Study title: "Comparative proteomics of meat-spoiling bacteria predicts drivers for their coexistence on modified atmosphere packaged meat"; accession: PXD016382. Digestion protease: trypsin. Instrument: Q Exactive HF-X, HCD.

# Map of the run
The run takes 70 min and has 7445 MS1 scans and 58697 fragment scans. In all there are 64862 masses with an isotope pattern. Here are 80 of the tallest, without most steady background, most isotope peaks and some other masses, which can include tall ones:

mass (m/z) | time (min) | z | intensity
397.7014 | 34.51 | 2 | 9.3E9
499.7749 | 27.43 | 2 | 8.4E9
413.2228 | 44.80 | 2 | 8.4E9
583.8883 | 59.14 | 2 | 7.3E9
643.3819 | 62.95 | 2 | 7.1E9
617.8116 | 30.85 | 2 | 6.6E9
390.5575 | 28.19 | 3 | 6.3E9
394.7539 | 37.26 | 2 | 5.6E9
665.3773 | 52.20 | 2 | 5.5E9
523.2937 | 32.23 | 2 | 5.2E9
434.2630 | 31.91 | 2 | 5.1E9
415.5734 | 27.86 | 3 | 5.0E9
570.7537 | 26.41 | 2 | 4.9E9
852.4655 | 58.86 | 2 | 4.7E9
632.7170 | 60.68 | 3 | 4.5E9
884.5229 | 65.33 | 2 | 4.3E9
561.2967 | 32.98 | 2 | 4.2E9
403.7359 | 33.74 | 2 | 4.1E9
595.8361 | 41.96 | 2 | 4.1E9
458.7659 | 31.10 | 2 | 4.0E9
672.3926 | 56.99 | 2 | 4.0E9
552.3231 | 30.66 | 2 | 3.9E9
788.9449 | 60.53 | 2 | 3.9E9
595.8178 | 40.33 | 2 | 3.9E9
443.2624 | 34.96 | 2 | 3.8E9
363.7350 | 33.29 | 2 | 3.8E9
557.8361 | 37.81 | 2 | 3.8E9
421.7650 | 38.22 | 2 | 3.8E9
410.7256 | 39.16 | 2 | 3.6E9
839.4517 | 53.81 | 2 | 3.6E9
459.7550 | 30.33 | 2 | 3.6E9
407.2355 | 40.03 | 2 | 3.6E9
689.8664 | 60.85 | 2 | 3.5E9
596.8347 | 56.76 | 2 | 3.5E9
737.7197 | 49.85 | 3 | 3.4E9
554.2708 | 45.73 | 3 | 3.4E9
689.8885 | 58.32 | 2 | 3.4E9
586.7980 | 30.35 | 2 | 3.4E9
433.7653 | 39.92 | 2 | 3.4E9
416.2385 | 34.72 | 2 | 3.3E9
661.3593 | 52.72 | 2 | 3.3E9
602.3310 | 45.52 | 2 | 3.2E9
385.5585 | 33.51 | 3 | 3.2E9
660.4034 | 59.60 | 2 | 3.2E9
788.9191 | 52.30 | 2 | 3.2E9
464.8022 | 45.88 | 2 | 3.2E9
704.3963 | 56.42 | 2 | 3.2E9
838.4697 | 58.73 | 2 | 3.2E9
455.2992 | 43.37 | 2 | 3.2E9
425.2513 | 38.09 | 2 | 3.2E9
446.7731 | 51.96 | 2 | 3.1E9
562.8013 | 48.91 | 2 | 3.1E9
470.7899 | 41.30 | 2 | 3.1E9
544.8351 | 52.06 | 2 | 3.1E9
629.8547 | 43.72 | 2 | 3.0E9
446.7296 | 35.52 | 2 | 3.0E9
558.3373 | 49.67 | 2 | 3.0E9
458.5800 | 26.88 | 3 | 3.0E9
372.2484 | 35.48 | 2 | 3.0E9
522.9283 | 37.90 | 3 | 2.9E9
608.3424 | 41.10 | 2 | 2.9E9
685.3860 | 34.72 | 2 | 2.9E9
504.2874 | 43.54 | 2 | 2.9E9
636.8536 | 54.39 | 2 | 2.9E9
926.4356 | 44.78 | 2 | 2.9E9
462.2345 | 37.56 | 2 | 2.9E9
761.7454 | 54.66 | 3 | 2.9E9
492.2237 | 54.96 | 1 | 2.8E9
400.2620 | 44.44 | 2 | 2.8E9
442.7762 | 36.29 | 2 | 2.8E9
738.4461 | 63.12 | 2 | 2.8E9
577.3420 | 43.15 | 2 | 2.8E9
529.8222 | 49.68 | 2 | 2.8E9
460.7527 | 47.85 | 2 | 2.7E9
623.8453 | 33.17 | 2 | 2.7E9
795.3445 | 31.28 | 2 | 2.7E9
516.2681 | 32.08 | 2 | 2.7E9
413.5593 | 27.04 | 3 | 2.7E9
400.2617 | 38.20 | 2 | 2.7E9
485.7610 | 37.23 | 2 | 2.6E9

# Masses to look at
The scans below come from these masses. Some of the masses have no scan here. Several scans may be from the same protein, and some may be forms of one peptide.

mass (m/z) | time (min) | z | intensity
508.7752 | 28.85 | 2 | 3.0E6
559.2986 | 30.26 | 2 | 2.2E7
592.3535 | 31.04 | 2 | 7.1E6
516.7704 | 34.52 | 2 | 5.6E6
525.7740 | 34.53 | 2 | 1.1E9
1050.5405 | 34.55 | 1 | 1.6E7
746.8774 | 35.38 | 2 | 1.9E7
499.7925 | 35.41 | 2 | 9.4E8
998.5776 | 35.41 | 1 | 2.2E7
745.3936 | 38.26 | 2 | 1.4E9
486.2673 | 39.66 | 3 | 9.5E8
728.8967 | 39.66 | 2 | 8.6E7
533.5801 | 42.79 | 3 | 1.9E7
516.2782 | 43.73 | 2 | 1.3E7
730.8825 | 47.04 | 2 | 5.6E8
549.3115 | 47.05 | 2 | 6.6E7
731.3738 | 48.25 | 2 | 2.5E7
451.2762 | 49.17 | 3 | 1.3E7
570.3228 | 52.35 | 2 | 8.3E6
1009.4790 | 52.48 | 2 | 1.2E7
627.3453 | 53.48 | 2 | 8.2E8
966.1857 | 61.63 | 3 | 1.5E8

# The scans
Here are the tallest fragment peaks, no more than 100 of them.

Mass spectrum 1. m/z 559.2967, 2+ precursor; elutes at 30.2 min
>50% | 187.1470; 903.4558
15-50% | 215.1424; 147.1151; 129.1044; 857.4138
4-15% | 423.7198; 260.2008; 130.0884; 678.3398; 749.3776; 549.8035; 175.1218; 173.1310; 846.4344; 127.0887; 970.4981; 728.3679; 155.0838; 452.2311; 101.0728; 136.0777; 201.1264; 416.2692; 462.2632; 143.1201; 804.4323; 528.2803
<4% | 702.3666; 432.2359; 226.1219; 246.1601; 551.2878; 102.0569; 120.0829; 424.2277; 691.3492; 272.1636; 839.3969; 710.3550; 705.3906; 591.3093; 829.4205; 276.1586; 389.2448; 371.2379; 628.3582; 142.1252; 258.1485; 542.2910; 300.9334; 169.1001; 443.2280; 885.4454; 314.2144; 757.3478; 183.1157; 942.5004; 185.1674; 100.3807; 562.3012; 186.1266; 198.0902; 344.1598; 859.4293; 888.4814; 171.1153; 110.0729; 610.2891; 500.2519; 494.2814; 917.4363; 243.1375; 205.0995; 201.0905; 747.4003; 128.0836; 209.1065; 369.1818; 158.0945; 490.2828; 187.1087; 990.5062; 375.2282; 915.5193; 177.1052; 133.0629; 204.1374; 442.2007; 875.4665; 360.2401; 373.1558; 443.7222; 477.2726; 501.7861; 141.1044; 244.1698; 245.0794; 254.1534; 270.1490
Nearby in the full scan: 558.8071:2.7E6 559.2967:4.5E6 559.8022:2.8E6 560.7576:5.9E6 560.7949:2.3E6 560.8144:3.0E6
What each peak is: 102.0569 imm. E | 127.0887 internal-GP-CO | 129.1044 y(1)-H2O | 130.0884 y(1)-NH3 | 141.1044 internal-PA-CO | 143.1201 internal-IG-CO | 147.1151 y(1) | 155.0838 internal-GP | 169.1001 internal-PA | 171.1153 internal-IG | 187.1087 internal-SV | 187.1470 a(2) | 215.1424 b(2) | 226.1219 internal-GPA | 244.1698 a(3) | 254.1534 b(3)-H2O | 258.1485 y(2)-H2O | 272.1636 b(3) | 276.1586 y(2) | 375.2282 y(3) | 423.7198 y(8)^2 | 443.2280 y(9)-H2O^2 | 443.7222 y(9)-NH3^2 | 452.2311 y(9)^2 | 462.2632 y(4) | 591.3093 y(5) | 678.3398 y(6) | 749.3776 y(7) | 846.4344 y(8) | 885.4454 y(9)-H2O | 903.4558 y(9)
Suggested sequence: TIGPASESVEK - 99%
Protein: Pyruvate kinase (pyk, A0A1D2LXA8)

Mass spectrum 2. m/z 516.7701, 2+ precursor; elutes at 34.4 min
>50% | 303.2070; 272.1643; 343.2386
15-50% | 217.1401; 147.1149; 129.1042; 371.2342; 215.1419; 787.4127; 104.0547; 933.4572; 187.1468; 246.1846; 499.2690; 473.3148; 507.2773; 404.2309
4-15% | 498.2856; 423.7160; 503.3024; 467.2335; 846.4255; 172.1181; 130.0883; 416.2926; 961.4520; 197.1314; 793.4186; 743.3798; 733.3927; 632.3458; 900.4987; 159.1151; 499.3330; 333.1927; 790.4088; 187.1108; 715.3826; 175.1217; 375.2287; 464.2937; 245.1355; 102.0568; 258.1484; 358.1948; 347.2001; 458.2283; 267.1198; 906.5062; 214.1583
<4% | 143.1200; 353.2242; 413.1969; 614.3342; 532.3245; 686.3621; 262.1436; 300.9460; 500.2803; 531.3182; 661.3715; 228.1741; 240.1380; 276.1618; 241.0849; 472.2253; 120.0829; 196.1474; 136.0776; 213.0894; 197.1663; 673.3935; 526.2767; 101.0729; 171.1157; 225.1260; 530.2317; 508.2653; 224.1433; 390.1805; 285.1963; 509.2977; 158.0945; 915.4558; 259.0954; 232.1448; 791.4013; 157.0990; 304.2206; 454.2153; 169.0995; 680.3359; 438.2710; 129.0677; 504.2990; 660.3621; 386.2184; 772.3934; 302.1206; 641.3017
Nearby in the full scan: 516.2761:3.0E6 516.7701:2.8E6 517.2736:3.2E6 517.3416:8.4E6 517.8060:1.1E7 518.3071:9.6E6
What each peak is: 102.0568 imm. E | 104.0547 imm. M | 158.0945 y(1)-NH3 | 159.1151 a(2) | 169.0995 b(2)-H2O | 175.1217 y(1) | 187.1108 b(2) | 333.1927 y(3) | 358.1948 y(7)^2 | 386.2184 y(4)-H2O | 404.2309 y(4) | 423.7160 y(8)^2 | 458.2283 y(9)-H2O^2 | 467.2335 y(9)^2 | 503.3024 y(5) | 530.2317 b(5) | 614.3342 y(6)-H2O | 632.3458 y(6) | 715.3826 y(7) | 846.4255 y(8) | 915.4558 y(9)-H2O | 933.4572 y(9)
Suggested sequence: VSMT[Dehydrated]EVAGTR - 80%
Protein: Pyruvate kinase (pyk, A0A1D2LXA8), if the peptide is right

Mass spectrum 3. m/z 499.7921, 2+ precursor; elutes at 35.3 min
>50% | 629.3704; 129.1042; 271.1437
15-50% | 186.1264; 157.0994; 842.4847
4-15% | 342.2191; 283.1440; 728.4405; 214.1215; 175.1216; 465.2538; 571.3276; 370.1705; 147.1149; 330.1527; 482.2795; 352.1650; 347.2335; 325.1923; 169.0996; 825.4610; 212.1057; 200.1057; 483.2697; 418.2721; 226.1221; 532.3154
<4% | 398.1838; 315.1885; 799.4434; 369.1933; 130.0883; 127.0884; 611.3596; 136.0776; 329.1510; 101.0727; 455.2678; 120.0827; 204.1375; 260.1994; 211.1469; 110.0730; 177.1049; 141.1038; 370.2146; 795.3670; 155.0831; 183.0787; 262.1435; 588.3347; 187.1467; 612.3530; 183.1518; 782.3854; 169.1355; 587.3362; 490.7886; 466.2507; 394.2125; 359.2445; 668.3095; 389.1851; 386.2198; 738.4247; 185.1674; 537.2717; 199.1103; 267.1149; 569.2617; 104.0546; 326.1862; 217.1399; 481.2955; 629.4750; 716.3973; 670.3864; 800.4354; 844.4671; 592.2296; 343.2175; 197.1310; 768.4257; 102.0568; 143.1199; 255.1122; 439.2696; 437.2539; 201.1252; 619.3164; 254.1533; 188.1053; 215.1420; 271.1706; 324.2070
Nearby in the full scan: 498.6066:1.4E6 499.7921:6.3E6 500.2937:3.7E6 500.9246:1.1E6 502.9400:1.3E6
What each peak is: 129.1042 a(2) | 130.0883 y(1)-NH3 | 147.1149 y(1) | 157.0994 b(2) | 169.1355 internal-VP-CO | 186.1264 internal-VN-CO | 197.1310 internal-VP | 201.1252 internal-SI | 212.1057 internal-PN | 214.1215 internal-VN | 260.1994 y(2) | 271.1437 b(3) | 283.1440 internal-PNA | 315.1885 y(6)^2 | 342.2191 a(4) | 347.2335 y(3) | 370.2146 b(4) | 418.2721 y(4) | 490.7886 parent-H2O^2 | 532.3154 y(5) | 611.3596 y(6)-H2O | 629.3704 y(6) | 728.4405 y(7) | 825.4610 y(8)-NH3 | 842.4847 y(8)
Suggested sequence: GVNVPNASIK - 99%
Protein: Pyruvate kinase (pyk, A0A1D2LXA8)

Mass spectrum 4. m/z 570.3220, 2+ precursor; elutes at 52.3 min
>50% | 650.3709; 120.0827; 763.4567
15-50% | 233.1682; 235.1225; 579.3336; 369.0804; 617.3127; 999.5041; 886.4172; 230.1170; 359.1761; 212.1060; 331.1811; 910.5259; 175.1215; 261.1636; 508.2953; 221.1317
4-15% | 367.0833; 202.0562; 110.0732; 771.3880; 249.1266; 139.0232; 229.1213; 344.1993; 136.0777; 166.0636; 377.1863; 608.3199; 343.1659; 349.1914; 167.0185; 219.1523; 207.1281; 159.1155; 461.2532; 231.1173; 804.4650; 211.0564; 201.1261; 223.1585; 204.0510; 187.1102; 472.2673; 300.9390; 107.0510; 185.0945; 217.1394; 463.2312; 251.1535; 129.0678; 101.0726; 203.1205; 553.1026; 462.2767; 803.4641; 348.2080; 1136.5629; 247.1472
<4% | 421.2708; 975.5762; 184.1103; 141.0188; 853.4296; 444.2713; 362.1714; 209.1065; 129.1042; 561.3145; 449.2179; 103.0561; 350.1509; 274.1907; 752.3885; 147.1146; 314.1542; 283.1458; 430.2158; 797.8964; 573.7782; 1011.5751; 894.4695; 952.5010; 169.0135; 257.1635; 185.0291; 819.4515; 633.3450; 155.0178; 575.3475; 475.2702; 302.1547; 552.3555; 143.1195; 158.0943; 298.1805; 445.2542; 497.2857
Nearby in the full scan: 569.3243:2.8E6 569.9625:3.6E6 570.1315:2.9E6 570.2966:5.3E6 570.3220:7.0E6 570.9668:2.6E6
What each peak is: 101.0726 a(2) | 120.0827 imm. F | 129.0678 b(2) | 158.0943 y(1)-NH3 | 175.1215 y(1) | 212.1060 b(3)-H2O | 230.1170 b(3) | 257.1635 y(2)-NH3 | 274.1907 y(2) | 349.1914 a(4) | 359.1761 b(4)-H2O | 377.1863 b(4) | 497.2857 y(9)-H2O^2 | 508.2953 y(4) | 561.3145 parent-H2O^2 | 579.3336 y(5) | 633.3450 y(6)-NH3 | 650.3709 y(6) | 763.4567 y(7) | 910.5259 y(8) | 1011.5751 y(9)
Suggested sequence: GATFIAASFVR - 99%
Protein: Pyruvate kinase (pyk, A0A1D2LXA8)

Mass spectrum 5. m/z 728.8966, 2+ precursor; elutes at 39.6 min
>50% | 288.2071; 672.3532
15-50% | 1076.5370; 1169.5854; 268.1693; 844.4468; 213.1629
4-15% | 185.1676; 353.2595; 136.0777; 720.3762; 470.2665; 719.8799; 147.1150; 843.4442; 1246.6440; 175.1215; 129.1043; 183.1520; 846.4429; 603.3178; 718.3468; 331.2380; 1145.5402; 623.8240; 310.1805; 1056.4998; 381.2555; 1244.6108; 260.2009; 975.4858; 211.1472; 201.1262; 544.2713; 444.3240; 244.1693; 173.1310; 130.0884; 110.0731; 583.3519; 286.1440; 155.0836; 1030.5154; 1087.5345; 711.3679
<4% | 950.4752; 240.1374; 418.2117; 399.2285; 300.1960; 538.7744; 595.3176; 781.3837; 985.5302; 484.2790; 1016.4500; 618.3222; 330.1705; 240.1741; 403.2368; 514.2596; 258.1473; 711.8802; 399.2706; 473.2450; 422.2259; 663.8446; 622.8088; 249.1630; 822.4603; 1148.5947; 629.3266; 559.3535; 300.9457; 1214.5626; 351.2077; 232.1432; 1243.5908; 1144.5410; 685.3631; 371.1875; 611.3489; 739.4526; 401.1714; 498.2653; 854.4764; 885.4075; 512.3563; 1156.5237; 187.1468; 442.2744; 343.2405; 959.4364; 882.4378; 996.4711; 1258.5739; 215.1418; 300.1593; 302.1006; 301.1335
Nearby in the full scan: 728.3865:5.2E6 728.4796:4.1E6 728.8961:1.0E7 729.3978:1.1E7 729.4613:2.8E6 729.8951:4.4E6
What each peak is: 155.0836 internal-PG | 175.1215 y(1) | 183.1520 a(2) | 187.1468 internal-IT-CO | 211.1472 b(2) | 215.1418 internal-IT | 240.1374 internal-EK-H2O | 240.1741 a(3) | 258.1473 internal-EK | 268.1693 b(3) | 288.2071 y(2) | 353.2595 a(4) | 381.2555 b(4) | 403.2368 y(3) | 498.2653 internal-PGITE | 538.7744 y(9)^2 | 583.3519 a(6) | 595.3176 y(10)^2 | 603.3178 y(5) | 611.3489 b(6) | 623.8240 y(11)^2 | 663.8446 y(12)-NH3^2 | 672.3532 y(12)^2 | 718.3468 y(6) | 720.3762 parent-NH3^2 | 739.4526 b(7) | 846.4429 y(7) | 854.4764 b(8) | 975.4858 y(8) | 1076.5370 y(9) | 1169.5854 b(11) | 1246.6440 y(11)
Suggested sequence: LPGITEKDAEDIR - 99%
Protein: Pyruvate kinase (pyk, A0A1D2LXA8)

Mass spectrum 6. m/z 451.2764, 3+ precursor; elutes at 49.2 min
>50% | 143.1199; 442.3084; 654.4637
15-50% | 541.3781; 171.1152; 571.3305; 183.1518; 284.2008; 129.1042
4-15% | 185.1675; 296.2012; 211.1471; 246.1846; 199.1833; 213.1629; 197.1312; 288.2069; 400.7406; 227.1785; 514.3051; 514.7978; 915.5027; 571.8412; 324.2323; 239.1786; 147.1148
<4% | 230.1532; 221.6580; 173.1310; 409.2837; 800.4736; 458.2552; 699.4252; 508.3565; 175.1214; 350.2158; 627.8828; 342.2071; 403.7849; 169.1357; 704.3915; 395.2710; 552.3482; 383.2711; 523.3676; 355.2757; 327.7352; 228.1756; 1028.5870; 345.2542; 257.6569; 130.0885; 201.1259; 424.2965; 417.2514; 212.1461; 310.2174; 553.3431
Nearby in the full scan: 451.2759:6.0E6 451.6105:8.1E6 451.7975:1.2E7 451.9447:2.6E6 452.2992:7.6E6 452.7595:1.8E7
What each peak is: 175.1214 y(1) | 183.1518 a(2) | 211.1471 b(2) | 257.6569 y(4)^2 | 288.2069 y(2) | 324.2323 b(3) | 342.2071 internal-LLD | 350.2158 y(6)^2 | 400.7406 y(7)^2 | 417.2514 y(3) | 458.2552 y(8)^2 | 514.3051 y(4) | 514.7978 y(9)^2 | 552.3482 b(5) | 571.3305 y(5) | 627.8828 y(11)^2 | 699.4252 y(6) | 800.4736 y(7) | 915.5027 y(8) | 1028.5870 y(9)
Suggested sequence: PILLDTKGPEIR - 99%
Protein: Pyruvate kinase (pyk, A0A1D2LXA8)

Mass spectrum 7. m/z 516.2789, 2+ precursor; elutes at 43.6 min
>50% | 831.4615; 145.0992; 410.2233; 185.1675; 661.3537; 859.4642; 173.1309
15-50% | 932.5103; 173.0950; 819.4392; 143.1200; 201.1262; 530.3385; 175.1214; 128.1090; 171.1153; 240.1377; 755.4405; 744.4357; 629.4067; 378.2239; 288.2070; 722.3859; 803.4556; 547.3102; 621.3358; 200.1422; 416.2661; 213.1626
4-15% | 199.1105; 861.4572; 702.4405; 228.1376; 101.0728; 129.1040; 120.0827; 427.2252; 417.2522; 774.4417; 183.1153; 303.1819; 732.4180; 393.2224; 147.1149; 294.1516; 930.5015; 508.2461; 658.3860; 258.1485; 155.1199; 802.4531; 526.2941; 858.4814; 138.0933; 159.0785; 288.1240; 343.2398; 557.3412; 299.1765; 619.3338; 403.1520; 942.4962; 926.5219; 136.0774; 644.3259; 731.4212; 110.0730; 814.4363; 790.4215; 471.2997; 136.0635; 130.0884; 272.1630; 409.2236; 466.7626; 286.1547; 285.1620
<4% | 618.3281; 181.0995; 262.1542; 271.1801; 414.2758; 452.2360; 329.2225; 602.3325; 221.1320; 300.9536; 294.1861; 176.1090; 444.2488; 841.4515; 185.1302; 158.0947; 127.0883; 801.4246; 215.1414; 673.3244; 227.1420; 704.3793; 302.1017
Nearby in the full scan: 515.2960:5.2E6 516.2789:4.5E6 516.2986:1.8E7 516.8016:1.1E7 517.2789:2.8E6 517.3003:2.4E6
What each peak is: 145.0992 a(2) | 158.0947 y(1)-NH3 | 173.0950 b(2) | 175.1214 y(1) | 271.1801 y(2)-NH3 | 288.1240 b(3) | 288.2070 y(2) | 302.1017 internal-AN[Deamidated]D | 403.1520 b(4) | 417.2522 y(3) | 530.3385 y(4) | 629.4067 y(5) | 744.4357 y(6) | 841.4515 y(7)-H2O | 859.4642 y(7) | 930.5015 y(8)
Suggested sequence: TAN[Deamidated]DVLEIR - 99%
Protein: Pyruvate kinase (pyk, A0A1D2LXA8)

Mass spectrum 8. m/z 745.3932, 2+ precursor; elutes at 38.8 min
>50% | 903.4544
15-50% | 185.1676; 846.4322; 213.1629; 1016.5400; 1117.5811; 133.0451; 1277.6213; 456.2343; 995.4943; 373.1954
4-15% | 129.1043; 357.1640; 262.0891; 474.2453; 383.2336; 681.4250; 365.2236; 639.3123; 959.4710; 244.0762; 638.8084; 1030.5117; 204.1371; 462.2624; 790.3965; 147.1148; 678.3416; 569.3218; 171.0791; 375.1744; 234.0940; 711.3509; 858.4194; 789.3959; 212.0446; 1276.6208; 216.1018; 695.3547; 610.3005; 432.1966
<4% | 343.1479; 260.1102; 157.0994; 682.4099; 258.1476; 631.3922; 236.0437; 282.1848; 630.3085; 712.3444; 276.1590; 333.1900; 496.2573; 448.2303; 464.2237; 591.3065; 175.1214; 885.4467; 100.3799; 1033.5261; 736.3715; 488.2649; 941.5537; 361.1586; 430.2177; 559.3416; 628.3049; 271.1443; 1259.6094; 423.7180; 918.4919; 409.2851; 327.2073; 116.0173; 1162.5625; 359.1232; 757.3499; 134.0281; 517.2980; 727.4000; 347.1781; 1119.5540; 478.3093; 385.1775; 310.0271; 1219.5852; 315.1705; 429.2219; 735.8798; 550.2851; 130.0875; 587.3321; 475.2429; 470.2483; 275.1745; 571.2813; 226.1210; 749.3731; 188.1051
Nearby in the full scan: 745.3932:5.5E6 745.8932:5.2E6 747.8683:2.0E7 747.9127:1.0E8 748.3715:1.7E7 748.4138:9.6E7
Compared with scan 1, this peptide measures about 372.19 Da heavier. Recurring here: that scan's y(2), y(4), y(5), y(6), y(7), y(8), y(8)^2 and y(9). Moved by the same mass: scan 1's b(2) to 587.3321 (b(5) here).
What each peak is: 129.1043 y(1)-H2O | 130.0875 y(1)-NH3 | 133.0451 imm. C(cam) | 147.1148 y(1) | 185.1676 a(2) | 213.1629 b(2) | 226.1210 internal-GPA | 234.0940 internal-C[Carbamidomethyl]T-CO | 244.0762 internal-C[Carbamidomethyl]T-H2O | 258.1476 y(2)-H2O | 260.1102 internal-VC[Carbamidomethyl] | 262.0891 internal-C[Carbamidomethyl]T | 276.1590 y(2) | 343.1479 internal-VC[Carbamidomethyl]T-H2O | 357.1640 internal-C[Carbamidomethyl]TI-H2O | 361.1586 internal-VC[Carbamidomethyl]T | 373.1954 b(3) | 375.1744 internal-C[Carbamidomethyl]TI | 385.1775 internal-PASE | 423.7180 y(8)^2 | 432.1966 internal-C[Carbamidomethyl]TIG | 456.2343 b(4)-H2O | 462.2624 y(4) | 474.2453 b(4) | 569.3218 b(5)-H2O | 571.2813 internal-PASESV | 587.3321 b(5) | 591.3065 y(5) | 630.3085 y(12)-H2O^2 | 639.3123 y(12)^2 | 678.3416 y(6) | 749.3731 y(7) | 846.4322 y(8) | 885.4467 y(9)-H2O | 903.4544 y(9) | 1016.5400 y(10) | 1117.5811 y(11) | 1259.6094 y(12)-H2O | 1277.6213 y(12)
Suggested sequence: IVC[Carbamidomethyl]TIGPASESVEK - 99%
Protein: Pyruvate kinase (pyk, A0A1D2LXA8)

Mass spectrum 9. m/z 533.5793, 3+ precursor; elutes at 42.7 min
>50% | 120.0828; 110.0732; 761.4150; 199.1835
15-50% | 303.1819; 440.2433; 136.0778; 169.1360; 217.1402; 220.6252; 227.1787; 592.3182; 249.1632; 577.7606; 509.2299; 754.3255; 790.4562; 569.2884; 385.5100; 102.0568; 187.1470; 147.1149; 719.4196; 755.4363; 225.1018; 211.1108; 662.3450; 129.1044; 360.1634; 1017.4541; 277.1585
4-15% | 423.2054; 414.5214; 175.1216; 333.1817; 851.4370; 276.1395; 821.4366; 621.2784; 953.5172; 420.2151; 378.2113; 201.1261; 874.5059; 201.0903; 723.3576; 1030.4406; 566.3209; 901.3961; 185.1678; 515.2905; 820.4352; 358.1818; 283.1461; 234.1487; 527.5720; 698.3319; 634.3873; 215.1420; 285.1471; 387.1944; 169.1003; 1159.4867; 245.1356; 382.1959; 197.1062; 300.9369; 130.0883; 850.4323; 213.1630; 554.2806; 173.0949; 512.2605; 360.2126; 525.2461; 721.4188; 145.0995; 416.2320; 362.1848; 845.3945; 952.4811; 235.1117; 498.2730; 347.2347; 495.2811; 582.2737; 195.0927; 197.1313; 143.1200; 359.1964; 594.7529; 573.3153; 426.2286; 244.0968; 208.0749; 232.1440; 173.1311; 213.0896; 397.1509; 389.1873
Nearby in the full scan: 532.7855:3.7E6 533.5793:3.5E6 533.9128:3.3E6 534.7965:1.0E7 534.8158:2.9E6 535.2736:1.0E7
What each peak is: 102.0568 imm. E | 110.0732 imm. H | 120.0828 imm. F | 175.1216 y(1) | 211.1108 b(2) | 220.6252 y(4)^2 | 276.1395 y(5)-H2O^2 | 285.1471 y(5)^2 | 303.1819 y(3) | 358.1818 b(3) | 397.1509 internal-SHGD | 414.5214 y(11)^3 | 423.2054 y(7)^2 | 440.2433 y(4) | 509.2299 y(9)^2 | 527.5720 parent-H2O^3 | 554.2806 a(5) | 569.2884 y(5) | 577.7606 y(10)^2 | 582.2737 b(5) | 621.2784 y(11)^2 | 698.3319 y(6) | 754.3255 b(7) | 845.3945 y(7) | 901.3961 b(8) | 1017.4541 y(9) | 1030.4406 b(9) | 1159.4867 b(10)
Suggested sequence: LN[Ammonia-loss]FSHGDFEEHGAR - 75%
Protein: Pyruvate kinase (pyk, A0A1D2LXA8), if the peptide is right

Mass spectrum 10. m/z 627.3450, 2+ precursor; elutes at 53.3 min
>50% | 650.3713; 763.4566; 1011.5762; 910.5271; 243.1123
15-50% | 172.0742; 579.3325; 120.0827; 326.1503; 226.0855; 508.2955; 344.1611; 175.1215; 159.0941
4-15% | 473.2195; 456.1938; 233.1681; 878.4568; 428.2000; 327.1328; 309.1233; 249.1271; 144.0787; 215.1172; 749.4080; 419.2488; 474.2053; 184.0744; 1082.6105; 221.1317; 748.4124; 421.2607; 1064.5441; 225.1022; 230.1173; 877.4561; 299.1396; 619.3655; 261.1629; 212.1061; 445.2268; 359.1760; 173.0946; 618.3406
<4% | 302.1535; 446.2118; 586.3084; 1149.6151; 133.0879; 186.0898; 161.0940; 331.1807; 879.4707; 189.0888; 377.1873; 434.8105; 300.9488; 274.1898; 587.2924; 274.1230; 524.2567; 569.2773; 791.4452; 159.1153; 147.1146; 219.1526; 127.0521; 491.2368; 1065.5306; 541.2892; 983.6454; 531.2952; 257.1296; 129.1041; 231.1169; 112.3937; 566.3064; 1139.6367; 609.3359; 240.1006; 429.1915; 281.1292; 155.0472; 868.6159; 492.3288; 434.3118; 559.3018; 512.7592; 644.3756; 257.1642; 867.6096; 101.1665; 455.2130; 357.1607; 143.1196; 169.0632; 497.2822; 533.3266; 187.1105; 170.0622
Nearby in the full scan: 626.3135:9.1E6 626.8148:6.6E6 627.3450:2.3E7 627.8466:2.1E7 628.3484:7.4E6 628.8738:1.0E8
Against scan 4, the neutral mass is about 114.05 Da heavier. Recurring here: scan 4's y(1), y(2), y(4), y(5), y(6), y(7), y(8) and y(9). Moved by the same mass: scan 4's b(2) to 243.1123 (b(3) here), b(3) to 344.1611 (b(4) here), b(4) to 491.2368 (b(5) here).
What each peak is: 120.0827 imm. F | 144.0787 a(2) | 155.0472 b(2)-NH3 | 172.0742 b(2) | 173.0946 internal-AT | 175.1215 y(1) | 212.1061 internal-GAT-H2O | 215.1172 a(3) | 221.1317 internal-TF-CO | 225.1022 b(3)-H2O | 226.0855 b(3)-NH3 | 230.1173 internal-GAT | 231.1169 internal-TF-H2O | 233.1681 internal-FI-CO | 243.1123 b(3) | 249.1271 internal-TF | 257.1642 y(2)-NH3 | 261.1629 internal-FI | 274.1898 y(2) | 326.1503 b(4)-H2O | 327.1328 b(4)-NH3 | 344.1611 b(4) | 377.1873 internal-GATF | 421.2607 y(3) | 473.2195 b(5)-H2O | 474.2053 b(5)-NH3 | 491.2368 b(5) | 497.2822 y(9)-H2O^2 | 508.2955 y(4) | 579.3325 y(5) | 586.3084 b(6)-H2O | 587.2924 b(6)-NH3 | 618.3406 parent-H2O^2 | 650.3713 y(6) | 763.4566 y(7) | 910.5271 y(8) | 1011.5762 y(9) | 1082.6105 y(10) | 1139.6367 y(11)
Suggested sequence: NGATFIAASFVR - 99%
Protein: Pyruvate kinase (pyk, A0A1D2LXA8)

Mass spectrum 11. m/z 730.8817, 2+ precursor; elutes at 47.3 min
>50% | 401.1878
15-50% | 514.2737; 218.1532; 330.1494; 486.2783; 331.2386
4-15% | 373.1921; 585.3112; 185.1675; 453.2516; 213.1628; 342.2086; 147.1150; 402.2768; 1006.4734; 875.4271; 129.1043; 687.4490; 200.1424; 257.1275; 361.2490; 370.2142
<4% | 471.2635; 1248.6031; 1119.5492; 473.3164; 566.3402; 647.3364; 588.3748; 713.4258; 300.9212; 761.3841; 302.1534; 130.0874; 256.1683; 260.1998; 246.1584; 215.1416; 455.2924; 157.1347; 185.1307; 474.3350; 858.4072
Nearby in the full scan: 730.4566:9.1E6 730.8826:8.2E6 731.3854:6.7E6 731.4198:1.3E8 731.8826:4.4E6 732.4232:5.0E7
What each peak is: 185.1675 a(2) | 213.1628 b(2) | 246.1584 y(2) | 342.2086 b(3) | 455.2924 b(4) | 647.3364 y(6) | 761.3841 y(7) | 858.4072 y(8)-NH3 | 875.4271 y(8) | 1006.4734 y(9) | 1119.5492 y(10) | 1248.6031 y(11)
Suggested sequence: LVELMNNGMNVAR - 90%
Protein: Pyruvate kinase (pyk, A0A1D2LXA8)

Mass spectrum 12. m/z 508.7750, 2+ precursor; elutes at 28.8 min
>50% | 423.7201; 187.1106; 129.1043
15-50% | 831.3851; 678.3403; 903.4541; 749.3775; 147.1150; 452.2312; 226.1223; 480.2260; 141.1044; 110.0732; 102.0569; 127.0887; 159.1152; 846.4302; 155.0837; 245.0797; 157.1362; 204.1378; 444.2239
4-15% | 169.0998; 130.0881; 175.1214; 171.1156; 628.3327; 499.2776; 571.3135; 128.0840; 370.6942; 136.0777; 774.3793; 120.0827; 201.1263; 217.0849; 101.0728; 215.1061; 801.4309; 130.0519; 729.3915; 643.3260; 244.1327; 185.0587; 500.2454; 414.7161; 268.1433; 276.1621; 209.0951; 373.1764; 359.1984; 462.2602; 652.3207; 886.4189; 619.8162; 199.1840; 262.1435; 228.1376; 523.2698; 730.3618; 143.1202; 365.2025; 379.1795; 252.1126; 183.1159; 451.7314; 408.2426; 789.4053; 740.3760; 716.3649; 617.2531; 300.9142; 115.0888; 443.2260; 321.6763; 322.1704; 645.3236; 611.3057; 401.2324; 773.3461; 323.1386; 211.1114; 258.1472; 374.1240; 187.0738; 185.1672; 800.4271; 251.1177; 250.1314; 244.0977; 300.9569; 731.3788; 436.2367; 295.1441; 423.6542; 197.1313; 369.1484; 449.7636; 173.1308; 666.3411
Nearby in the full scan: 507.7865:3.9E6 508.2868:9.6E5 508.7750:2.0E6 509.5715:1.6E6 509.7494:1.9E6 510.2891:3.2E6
Compared with scan 1, this peptide measures about 101.04 Da lighter. Recurring here: that scan's y(2), y(4), y(6), y(7), y(8), y(8)^2, y(9) and y(9)^2. Shifted by that mass: scan 1's b(3) to 171.1156 (b(2) here).
What each peak is: 102.0569 imm. E | 129.1043 y(1)-H2O | 130.0881 y(1)-NH3 | 143.1202 a(2) | 147.1150 y(1) | 171.1156 b(2) | 226.1223 internal-GPA | 258.1472 y(2)-H2O | 276.1621 y(2) | 414.7161 y(8)-H2O^2 | 423.7201 y(8)^2 | 443.2260 y(9)-H2O^2 | 452.2312 y(9)^2 | 462.2602 y(4) | 678.3403 y(6) | 749.3775 y(7) | 846.4302 y(8) | 903.4541 y(9)
Suggested sequence: IGPASESVEK - 99%
Protein: Pyruvate kinase (pyk, A0A1D2LXA8)

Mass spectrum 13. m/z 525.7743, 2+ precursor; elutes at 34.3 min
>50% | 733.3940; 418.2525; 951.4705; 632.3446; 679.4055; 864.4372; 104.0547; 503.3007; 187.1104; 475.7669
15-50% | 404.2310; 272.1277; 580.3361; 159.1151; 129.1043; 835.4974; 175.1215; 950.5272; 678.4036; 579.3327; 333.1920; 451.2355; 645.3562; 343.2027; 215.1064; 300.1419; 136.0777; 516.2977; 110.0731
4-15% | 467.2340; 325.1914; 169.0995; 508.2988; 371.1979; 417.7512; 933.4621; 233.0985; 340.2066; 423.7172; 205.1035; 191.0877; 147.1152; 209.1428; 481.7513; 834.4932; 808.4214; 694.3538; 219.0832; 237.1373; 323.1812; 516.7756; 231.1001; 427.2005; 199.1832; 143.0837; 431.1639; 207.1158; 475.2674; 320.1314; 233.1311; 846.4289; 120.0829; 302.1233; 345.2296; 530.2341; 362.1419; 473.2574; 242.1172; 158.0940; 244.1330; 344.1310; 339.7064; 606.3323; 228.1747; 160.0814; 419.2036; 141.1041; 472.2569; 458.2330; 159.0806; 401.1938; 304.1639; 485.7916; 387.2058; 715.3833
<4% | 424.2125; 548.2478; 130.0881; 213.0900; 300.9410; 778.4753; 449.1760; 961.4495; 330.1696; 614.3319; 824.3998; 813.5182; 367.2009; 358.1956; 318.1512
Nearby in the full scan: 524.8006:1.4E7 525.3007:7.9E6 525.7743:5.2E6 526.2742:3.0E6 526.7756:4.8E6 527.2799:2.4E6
What each peak is: 104.0547 imm. M | 158.0940 y(1)-NH3 | 159.0806 internal-GT | 159.1151 a(2) | 169.0995 b(2)-H2O | 175.1215 y(1) | 187.1104 b(2) | 191.0877 internal-SM-CO | 205.1035 internal-MT-CO | 213.0900 internal-TE-H2O | 219.0832 internal-SM | 231.1001 internal-TE | 233.0985 internal-MT | 300.1419 b(3)-H2O | 302.1233 internal-SMT-H2O | 318.1512 b(3) | 320.1314 internal-SMT | 330.1696 internal-TEV | 333.1920 y(3) | 344.1310 internal-MTE-H2O | 358.1956 y(7)-H2O^2 | 362.1419 internal-MTE | 367.2009 y(7)^2 | 387.2058 y(4)-NH3 | 401.1938 b(4)-H2O | 404.2310 y(4) | 419.2036 b(4) | 423.7172 y(8)-H2O^2 | 424.2125 y(8)-NH3^2 | 449.1760 internal-SMTE | 467.2340 y(9)-H2O^2 | 503.3007 y(5) | 530.2341 b(5)-H2O | 548.2478 b(5) | 614.3319 y(6)-H2O | 632.3446 y(6) | 715.3833 y(7)-H2O | 733.3940 y(7) | 846.4289 y(8)-H2O | 864.4372 y(8) | 933.4621 y(9)-H2O | 951.4705 y(9)
Suggested sequence: VSMTEVAGTR - 99%
Protein: Pyruvate kinase (pyk, A0A1D2LXA8)
Looks chimeric with: VDGVVKFER (2+), giving 215.1064 b(2) | 272.1277 b(3) | 304.1639 y(2) | 371.1979 b(4) | 451.2355 y(3) | 579.3327 y(4) | 678.4036 y(5) | 834.4932 y(7)

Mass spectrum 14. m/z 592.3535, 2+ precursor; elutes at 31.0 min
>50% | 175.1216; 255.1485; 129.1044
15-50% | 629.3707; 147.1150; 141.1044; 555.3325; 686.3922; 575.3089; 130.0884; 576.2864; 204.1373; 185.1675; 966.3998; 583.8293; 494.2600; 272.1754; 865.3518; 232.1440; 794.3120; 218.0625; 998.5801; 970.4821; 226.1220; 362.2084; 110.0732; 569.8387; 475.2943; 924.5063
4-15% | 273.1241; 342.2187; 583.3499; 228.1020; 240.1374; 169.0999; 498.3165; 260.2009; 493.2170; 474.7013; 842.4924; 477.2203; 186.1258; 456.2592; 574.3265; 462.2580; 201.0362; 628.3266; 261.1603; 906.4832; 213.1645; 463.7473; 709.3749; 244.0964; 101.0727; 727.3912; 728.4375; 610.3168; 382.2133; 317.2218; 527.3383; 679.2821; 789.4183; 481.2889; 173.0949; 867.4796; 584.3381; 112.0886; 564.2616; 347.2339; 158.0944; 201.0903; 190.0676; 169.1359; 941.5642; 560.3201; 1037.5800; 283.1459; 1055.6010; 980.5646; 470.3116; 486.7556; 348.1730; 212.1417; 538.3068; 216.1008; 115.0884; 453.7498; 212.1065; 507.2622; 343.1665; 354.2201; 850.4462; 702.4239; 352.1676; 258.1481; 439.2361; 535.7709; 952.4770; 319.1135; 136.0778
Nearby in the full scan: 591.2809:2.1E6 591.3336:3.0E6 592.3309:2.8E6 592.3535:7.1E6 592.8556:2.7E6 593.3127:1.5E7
What each peak is: 129.1044 y(1)-H2O | 130.0884 y(1)-NH3 | 147.1150 y(1) | 186.1258 b(1) | 226.1220 b(2)-NH3 | 258.1481 y(5)-NH3^2 | 260.2009 y(2) | 273.1241 internal-NAS | 283.1459 internal-PNA | 342.2187 b(3) | 347.2339 y(3) | 382.2133 internal-VPNA | 439.2361 b(4)-NH3 | 453.7498 b(9)-H2O^2 | 456.2592 b(4) | 527.3383 a(5) | 538.3068 b(5)-NH3 | 555.3325 b(5) | 583.3499 parent-H2O^2 | 629.3707 y(6) | 728.4375 y(7) | 842.4924 y(8) | 906.4832 b(9)-H2O | 924.5063 b(9) | 941.5642 y(9) | 980.5646 y(10)-H2O | 998.5801 y(10) | 1037.5800 b(10)
Suggested sequence: [Carbamidomethyl]-KGVNVPNASIK - 45% / K[Carbamidomethyl]GVNVPNASIK - 30%
Localization is not certain.
Protein: Pyruvate kinase (pyk, A0A1D2LXA8), if the peptide is right

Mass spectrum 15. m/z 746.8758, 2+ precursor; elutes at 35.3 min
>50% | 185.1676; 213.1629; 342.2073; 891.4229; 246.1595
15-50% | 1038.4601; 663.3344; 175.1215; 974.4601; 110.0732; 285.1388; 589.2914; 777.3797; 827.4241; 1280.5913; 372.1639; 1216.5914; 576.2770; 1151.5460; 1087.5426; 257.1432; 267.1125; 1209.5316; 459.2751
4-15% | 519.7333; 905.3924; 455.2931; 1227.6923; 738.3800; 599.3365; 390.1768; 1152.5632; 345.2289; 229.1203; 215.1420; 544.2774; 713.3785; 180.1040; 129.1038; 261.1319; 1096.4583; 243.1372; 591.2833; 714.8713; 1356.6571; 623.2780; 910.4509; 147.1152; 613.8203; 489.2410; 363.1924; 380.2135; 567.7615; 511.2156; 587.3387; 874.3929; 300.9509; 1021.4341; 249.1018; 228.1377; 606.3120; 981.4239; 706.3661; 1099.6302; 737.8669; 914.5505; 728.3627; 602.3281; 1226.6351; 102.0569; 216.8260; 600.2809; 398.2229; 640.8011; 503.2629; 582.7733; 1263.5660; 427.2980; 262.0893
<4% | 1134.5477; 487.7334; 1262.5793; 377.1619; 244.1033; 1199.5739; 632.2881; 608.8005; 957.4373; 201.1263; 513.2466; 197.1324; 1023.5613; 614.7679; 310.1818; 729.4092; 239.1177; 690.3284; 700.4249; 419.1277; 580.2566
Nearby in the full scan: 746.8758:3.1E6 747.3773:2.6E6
Relative to scan 11, this peptide measures about 31.99 Da heavier. Recurring here: scan 11's b(2), b(3), b(4) and y(2). Shifted by that mass: that scan's y(9) to 1038.4601, y(10) to 1151.5460, y(11) to 1280.5913.
What each peak is: 102.0569 imm. E | 175.1215 y(1) | 185.1676 a(2) | 201.1263 internal-VE-CO | 213.1629 b(2) | 215.1420 internal-EL-CO | 229.1203 internal-VE | 243.1372 internal-EL | 246.1595 y(2) | 261.1319 internal-LM[Oxidation] | 262.0893 internal-M[Oxidation]N | 342.2073 b(3) | 345.2289 y(3) | 372.1639 internal-ELM[Oxidation]-H2O | 390.1768 internal-ELM[Oxidation] | 427.2980 a(4) | 455.2931 b(4) | 459.2751 y(4) | 487.7334 y(9)-CH4SO^2 | 489.2410 internal-VELM[Oxidation] | 511.2156 y(9)-NH3^2 | 519.7333 y(9)^2 | 544.2774 y(10)-CH4SO^2 | 567.7615 y(10)-NH3^2 | 576.2770 y(10)^2 | 599.3365 y(6)-CH4SO | 602.3281 b(5) | 606.3120 y(5) | 608.8005 y(11)-CH4SO^2 | 632.2881 y(11)-NH3^2 | 640.8011 y(11)^2 | 663.3344 y(6) | 690.3284 y(12)^2 | 713.3785 y(7)-CH4SO | 737.8669 parent-H2O^2 | 777.3797 y(7) | 827.4241 y(8)-CH4SO | 874.3929 y(8)-NH3 | 891.4229 y(8) | 974.4601 y(9)-CH4SO | 1021.4341 y(9)-NH3 | 1038.4601 y(9) | 1087.5426 y(10)-CH4SO | 1151.5460 y(10) | 1216.5914 y(11)-CH4SO | 1262.5793 y(11)-H2O | 1263.5660 y(11)-NH3 | 1280.5913 y(11)
Suggested sequence: LVELM[Oxidation]NNGM[Oxidation]NVAR - 99%
Protein: Pyruvate kinase (pyk, A0A1D2LXA8)
Looks chimeric with: HEQNATLIAQGVGR (2+), giving 267.1125 b(2) | 580.2566 b(5) | 587.3387 y(6) | 700.4249 y(7) | 914.5505 y(9) | 1227.6923 y(12)

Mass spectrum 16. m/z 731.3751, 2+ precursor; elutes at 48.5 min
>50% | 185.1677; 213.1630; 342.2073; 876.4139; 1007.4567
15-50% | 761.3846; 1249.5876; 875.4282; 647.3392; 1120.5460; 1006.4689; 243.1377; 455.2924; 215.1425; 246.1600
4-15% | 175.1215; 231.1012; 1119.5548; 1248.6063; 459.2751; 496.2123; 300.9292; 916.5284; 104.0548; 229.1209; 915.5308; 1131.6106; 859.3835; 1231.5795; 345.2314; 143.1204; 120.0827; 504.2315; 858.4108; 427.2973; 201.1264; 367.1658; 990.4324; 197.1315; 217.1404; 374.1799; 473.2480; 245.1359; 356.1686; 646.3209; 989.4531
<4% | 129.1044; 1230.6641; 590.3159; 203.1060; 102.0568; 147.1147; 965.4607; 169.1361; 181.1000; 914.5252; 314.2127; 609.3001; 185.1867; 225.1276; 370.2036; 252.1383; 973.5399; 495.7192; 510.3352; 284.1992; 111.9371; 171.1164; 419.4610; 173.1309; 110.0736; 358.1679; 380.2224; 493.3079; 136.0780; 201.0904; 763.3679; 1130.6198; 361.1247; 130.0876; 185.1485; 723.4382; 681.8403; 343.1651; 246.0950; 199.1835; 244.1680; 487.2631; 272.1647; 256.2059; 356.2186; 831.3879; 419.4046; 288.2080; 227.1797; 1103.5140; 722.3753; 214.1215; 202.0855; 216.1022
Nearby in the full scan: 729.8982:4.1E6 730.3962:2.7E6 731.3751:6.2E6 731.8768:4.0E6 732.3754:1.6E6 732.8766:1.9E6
Compared with scan 11, the neutral mass is about 0.99 Da heavier. Shared peaks include scan 11's b(2), b(3), b(4), y(2), y(6) and y(7). Moved by the same mass: that scan's y(8) to 876.4139, y(9) to 1007.4567, y(10) to 1120.5460, y(11) to 1249.5876.
What each peak is: 102.0568 imm. E | 104.0548 imm. M | 143.1204 internal-VA-CO | 171.1164 internal-VA | 175.1215 y(1) | 185.1677 a(2) | 201.1264 internal-VE-CO | 213.1630 b(2) | 214.1215 internal-NV | 215.1425 internal-EL-CO | 217.1404 internal-LM-CO | 225.1276 internal-EL-H2O | 229.1209 internal-VE | 243.1377 internal-EL | 245.1359 internal-LM | 246.0950 internal-MN | 246.1600 y(2) | 314.2127 a(3) | 342.2073 b(3) | 345.2314 y(3) | 356.1686 internal-ELM-H2O | 361.1247 internal-MN[Deamidated]N | 374.1799 internal-ELM | 427.2973 a(4) | 455.2924 b(4) | 459.2751 y(4) | 473.2480 internal-VELM | 495.7192 y(9)-NH3^2 | 504.2315 y(9)^2 | 590.3159 y(5) | 647.3392 y(6) | 722.3753 parent-H2O^2 | 761.3846 y(7) | 859.3835 y(8)-NH3 | 876.4139 y(8) | 990.4324 y(9)-NH3 | 1007.4567 y(9) | 1103.5140 y(10)-NH3 | 1120.5460 y(10) | 1231.5795 y(11)-H2O | 1249.5876 y(11)
Suggested sequence: LVELMN[Deamidated]NGMNVAR - 90% / LVELMNN[Deamidated]GMNVAR - 5%
Localization is not certain.
Protein: Pyruvate kinase (pyk, A0A1D2LXA8)

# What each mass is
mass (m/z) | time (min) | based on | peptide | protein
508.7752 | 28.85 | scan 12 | IGPASESVEK | pyk
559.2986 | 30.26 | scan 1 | TIGPASESVEK | pyk
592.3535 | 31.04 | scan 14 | [Carbamidomethyl]-KGVNVPNASIK (only a guess) | pyk, if the peptide is right
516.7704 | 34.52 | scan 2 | VSMT[Dehydrated]EVAGTR (uncertain) | pyk, if the peptide is right
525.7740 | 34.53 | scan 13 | VSMTEVAGTR | pyk
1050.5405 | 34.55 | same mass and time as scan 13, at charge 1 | VSMTEVAGTR | pyk
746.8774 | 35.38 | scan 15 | LVELM[Oxidation]NNGM[Oxidation]NVAR | pyk
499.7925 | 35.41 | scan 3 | GVNVPNASIK | pyk
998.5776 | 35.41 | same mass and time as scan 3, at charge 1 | GVNVPNASIK | pyk
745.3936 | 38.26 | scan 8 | IVC[Carbamidomethyl]TIGPASESVEK | pyk
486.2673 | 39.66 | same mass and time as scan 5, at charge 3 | LPGITEKDAEDIR | pyk
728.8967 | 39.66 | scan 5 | LPGITEKDAEDIR | pyk
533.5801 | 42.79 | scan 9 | LN[Ammonia-loss]FSHGDFEEHGAR (uncertain) | pyk, if the peptide is right
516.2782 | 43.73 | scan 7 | TAN[Deamidated]DVLEIR | pyk
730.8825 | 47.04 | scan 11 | LVELMNNGMNVAR | pyk
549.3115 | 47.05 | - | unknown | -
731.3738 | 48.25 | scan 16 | LVELMN[Deamidated]NGMNVAR (site uncertain) | pyk
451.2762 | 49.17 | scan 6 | PILLDTKGPEIR | pyk
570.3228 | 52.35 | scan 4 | GATFIAASFVR | pyk
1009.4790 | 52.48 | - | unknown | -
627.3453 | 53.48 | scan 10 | NGATFIAASFVR | pyk
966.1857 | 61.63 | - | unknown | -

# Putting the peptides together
- Scans 1, 3, 4, 5, 6, 7, 8, 10, 11, 12, 13, 15 and 16: 11 peptides of Pyruvate kinase (pyk, A0A1D2LXA8). These scans cover residues 6-32, 62-73, 93-102, 158-180 and 185-205 of its 474 residues. Scans 2, 9 and 14 may belong here too.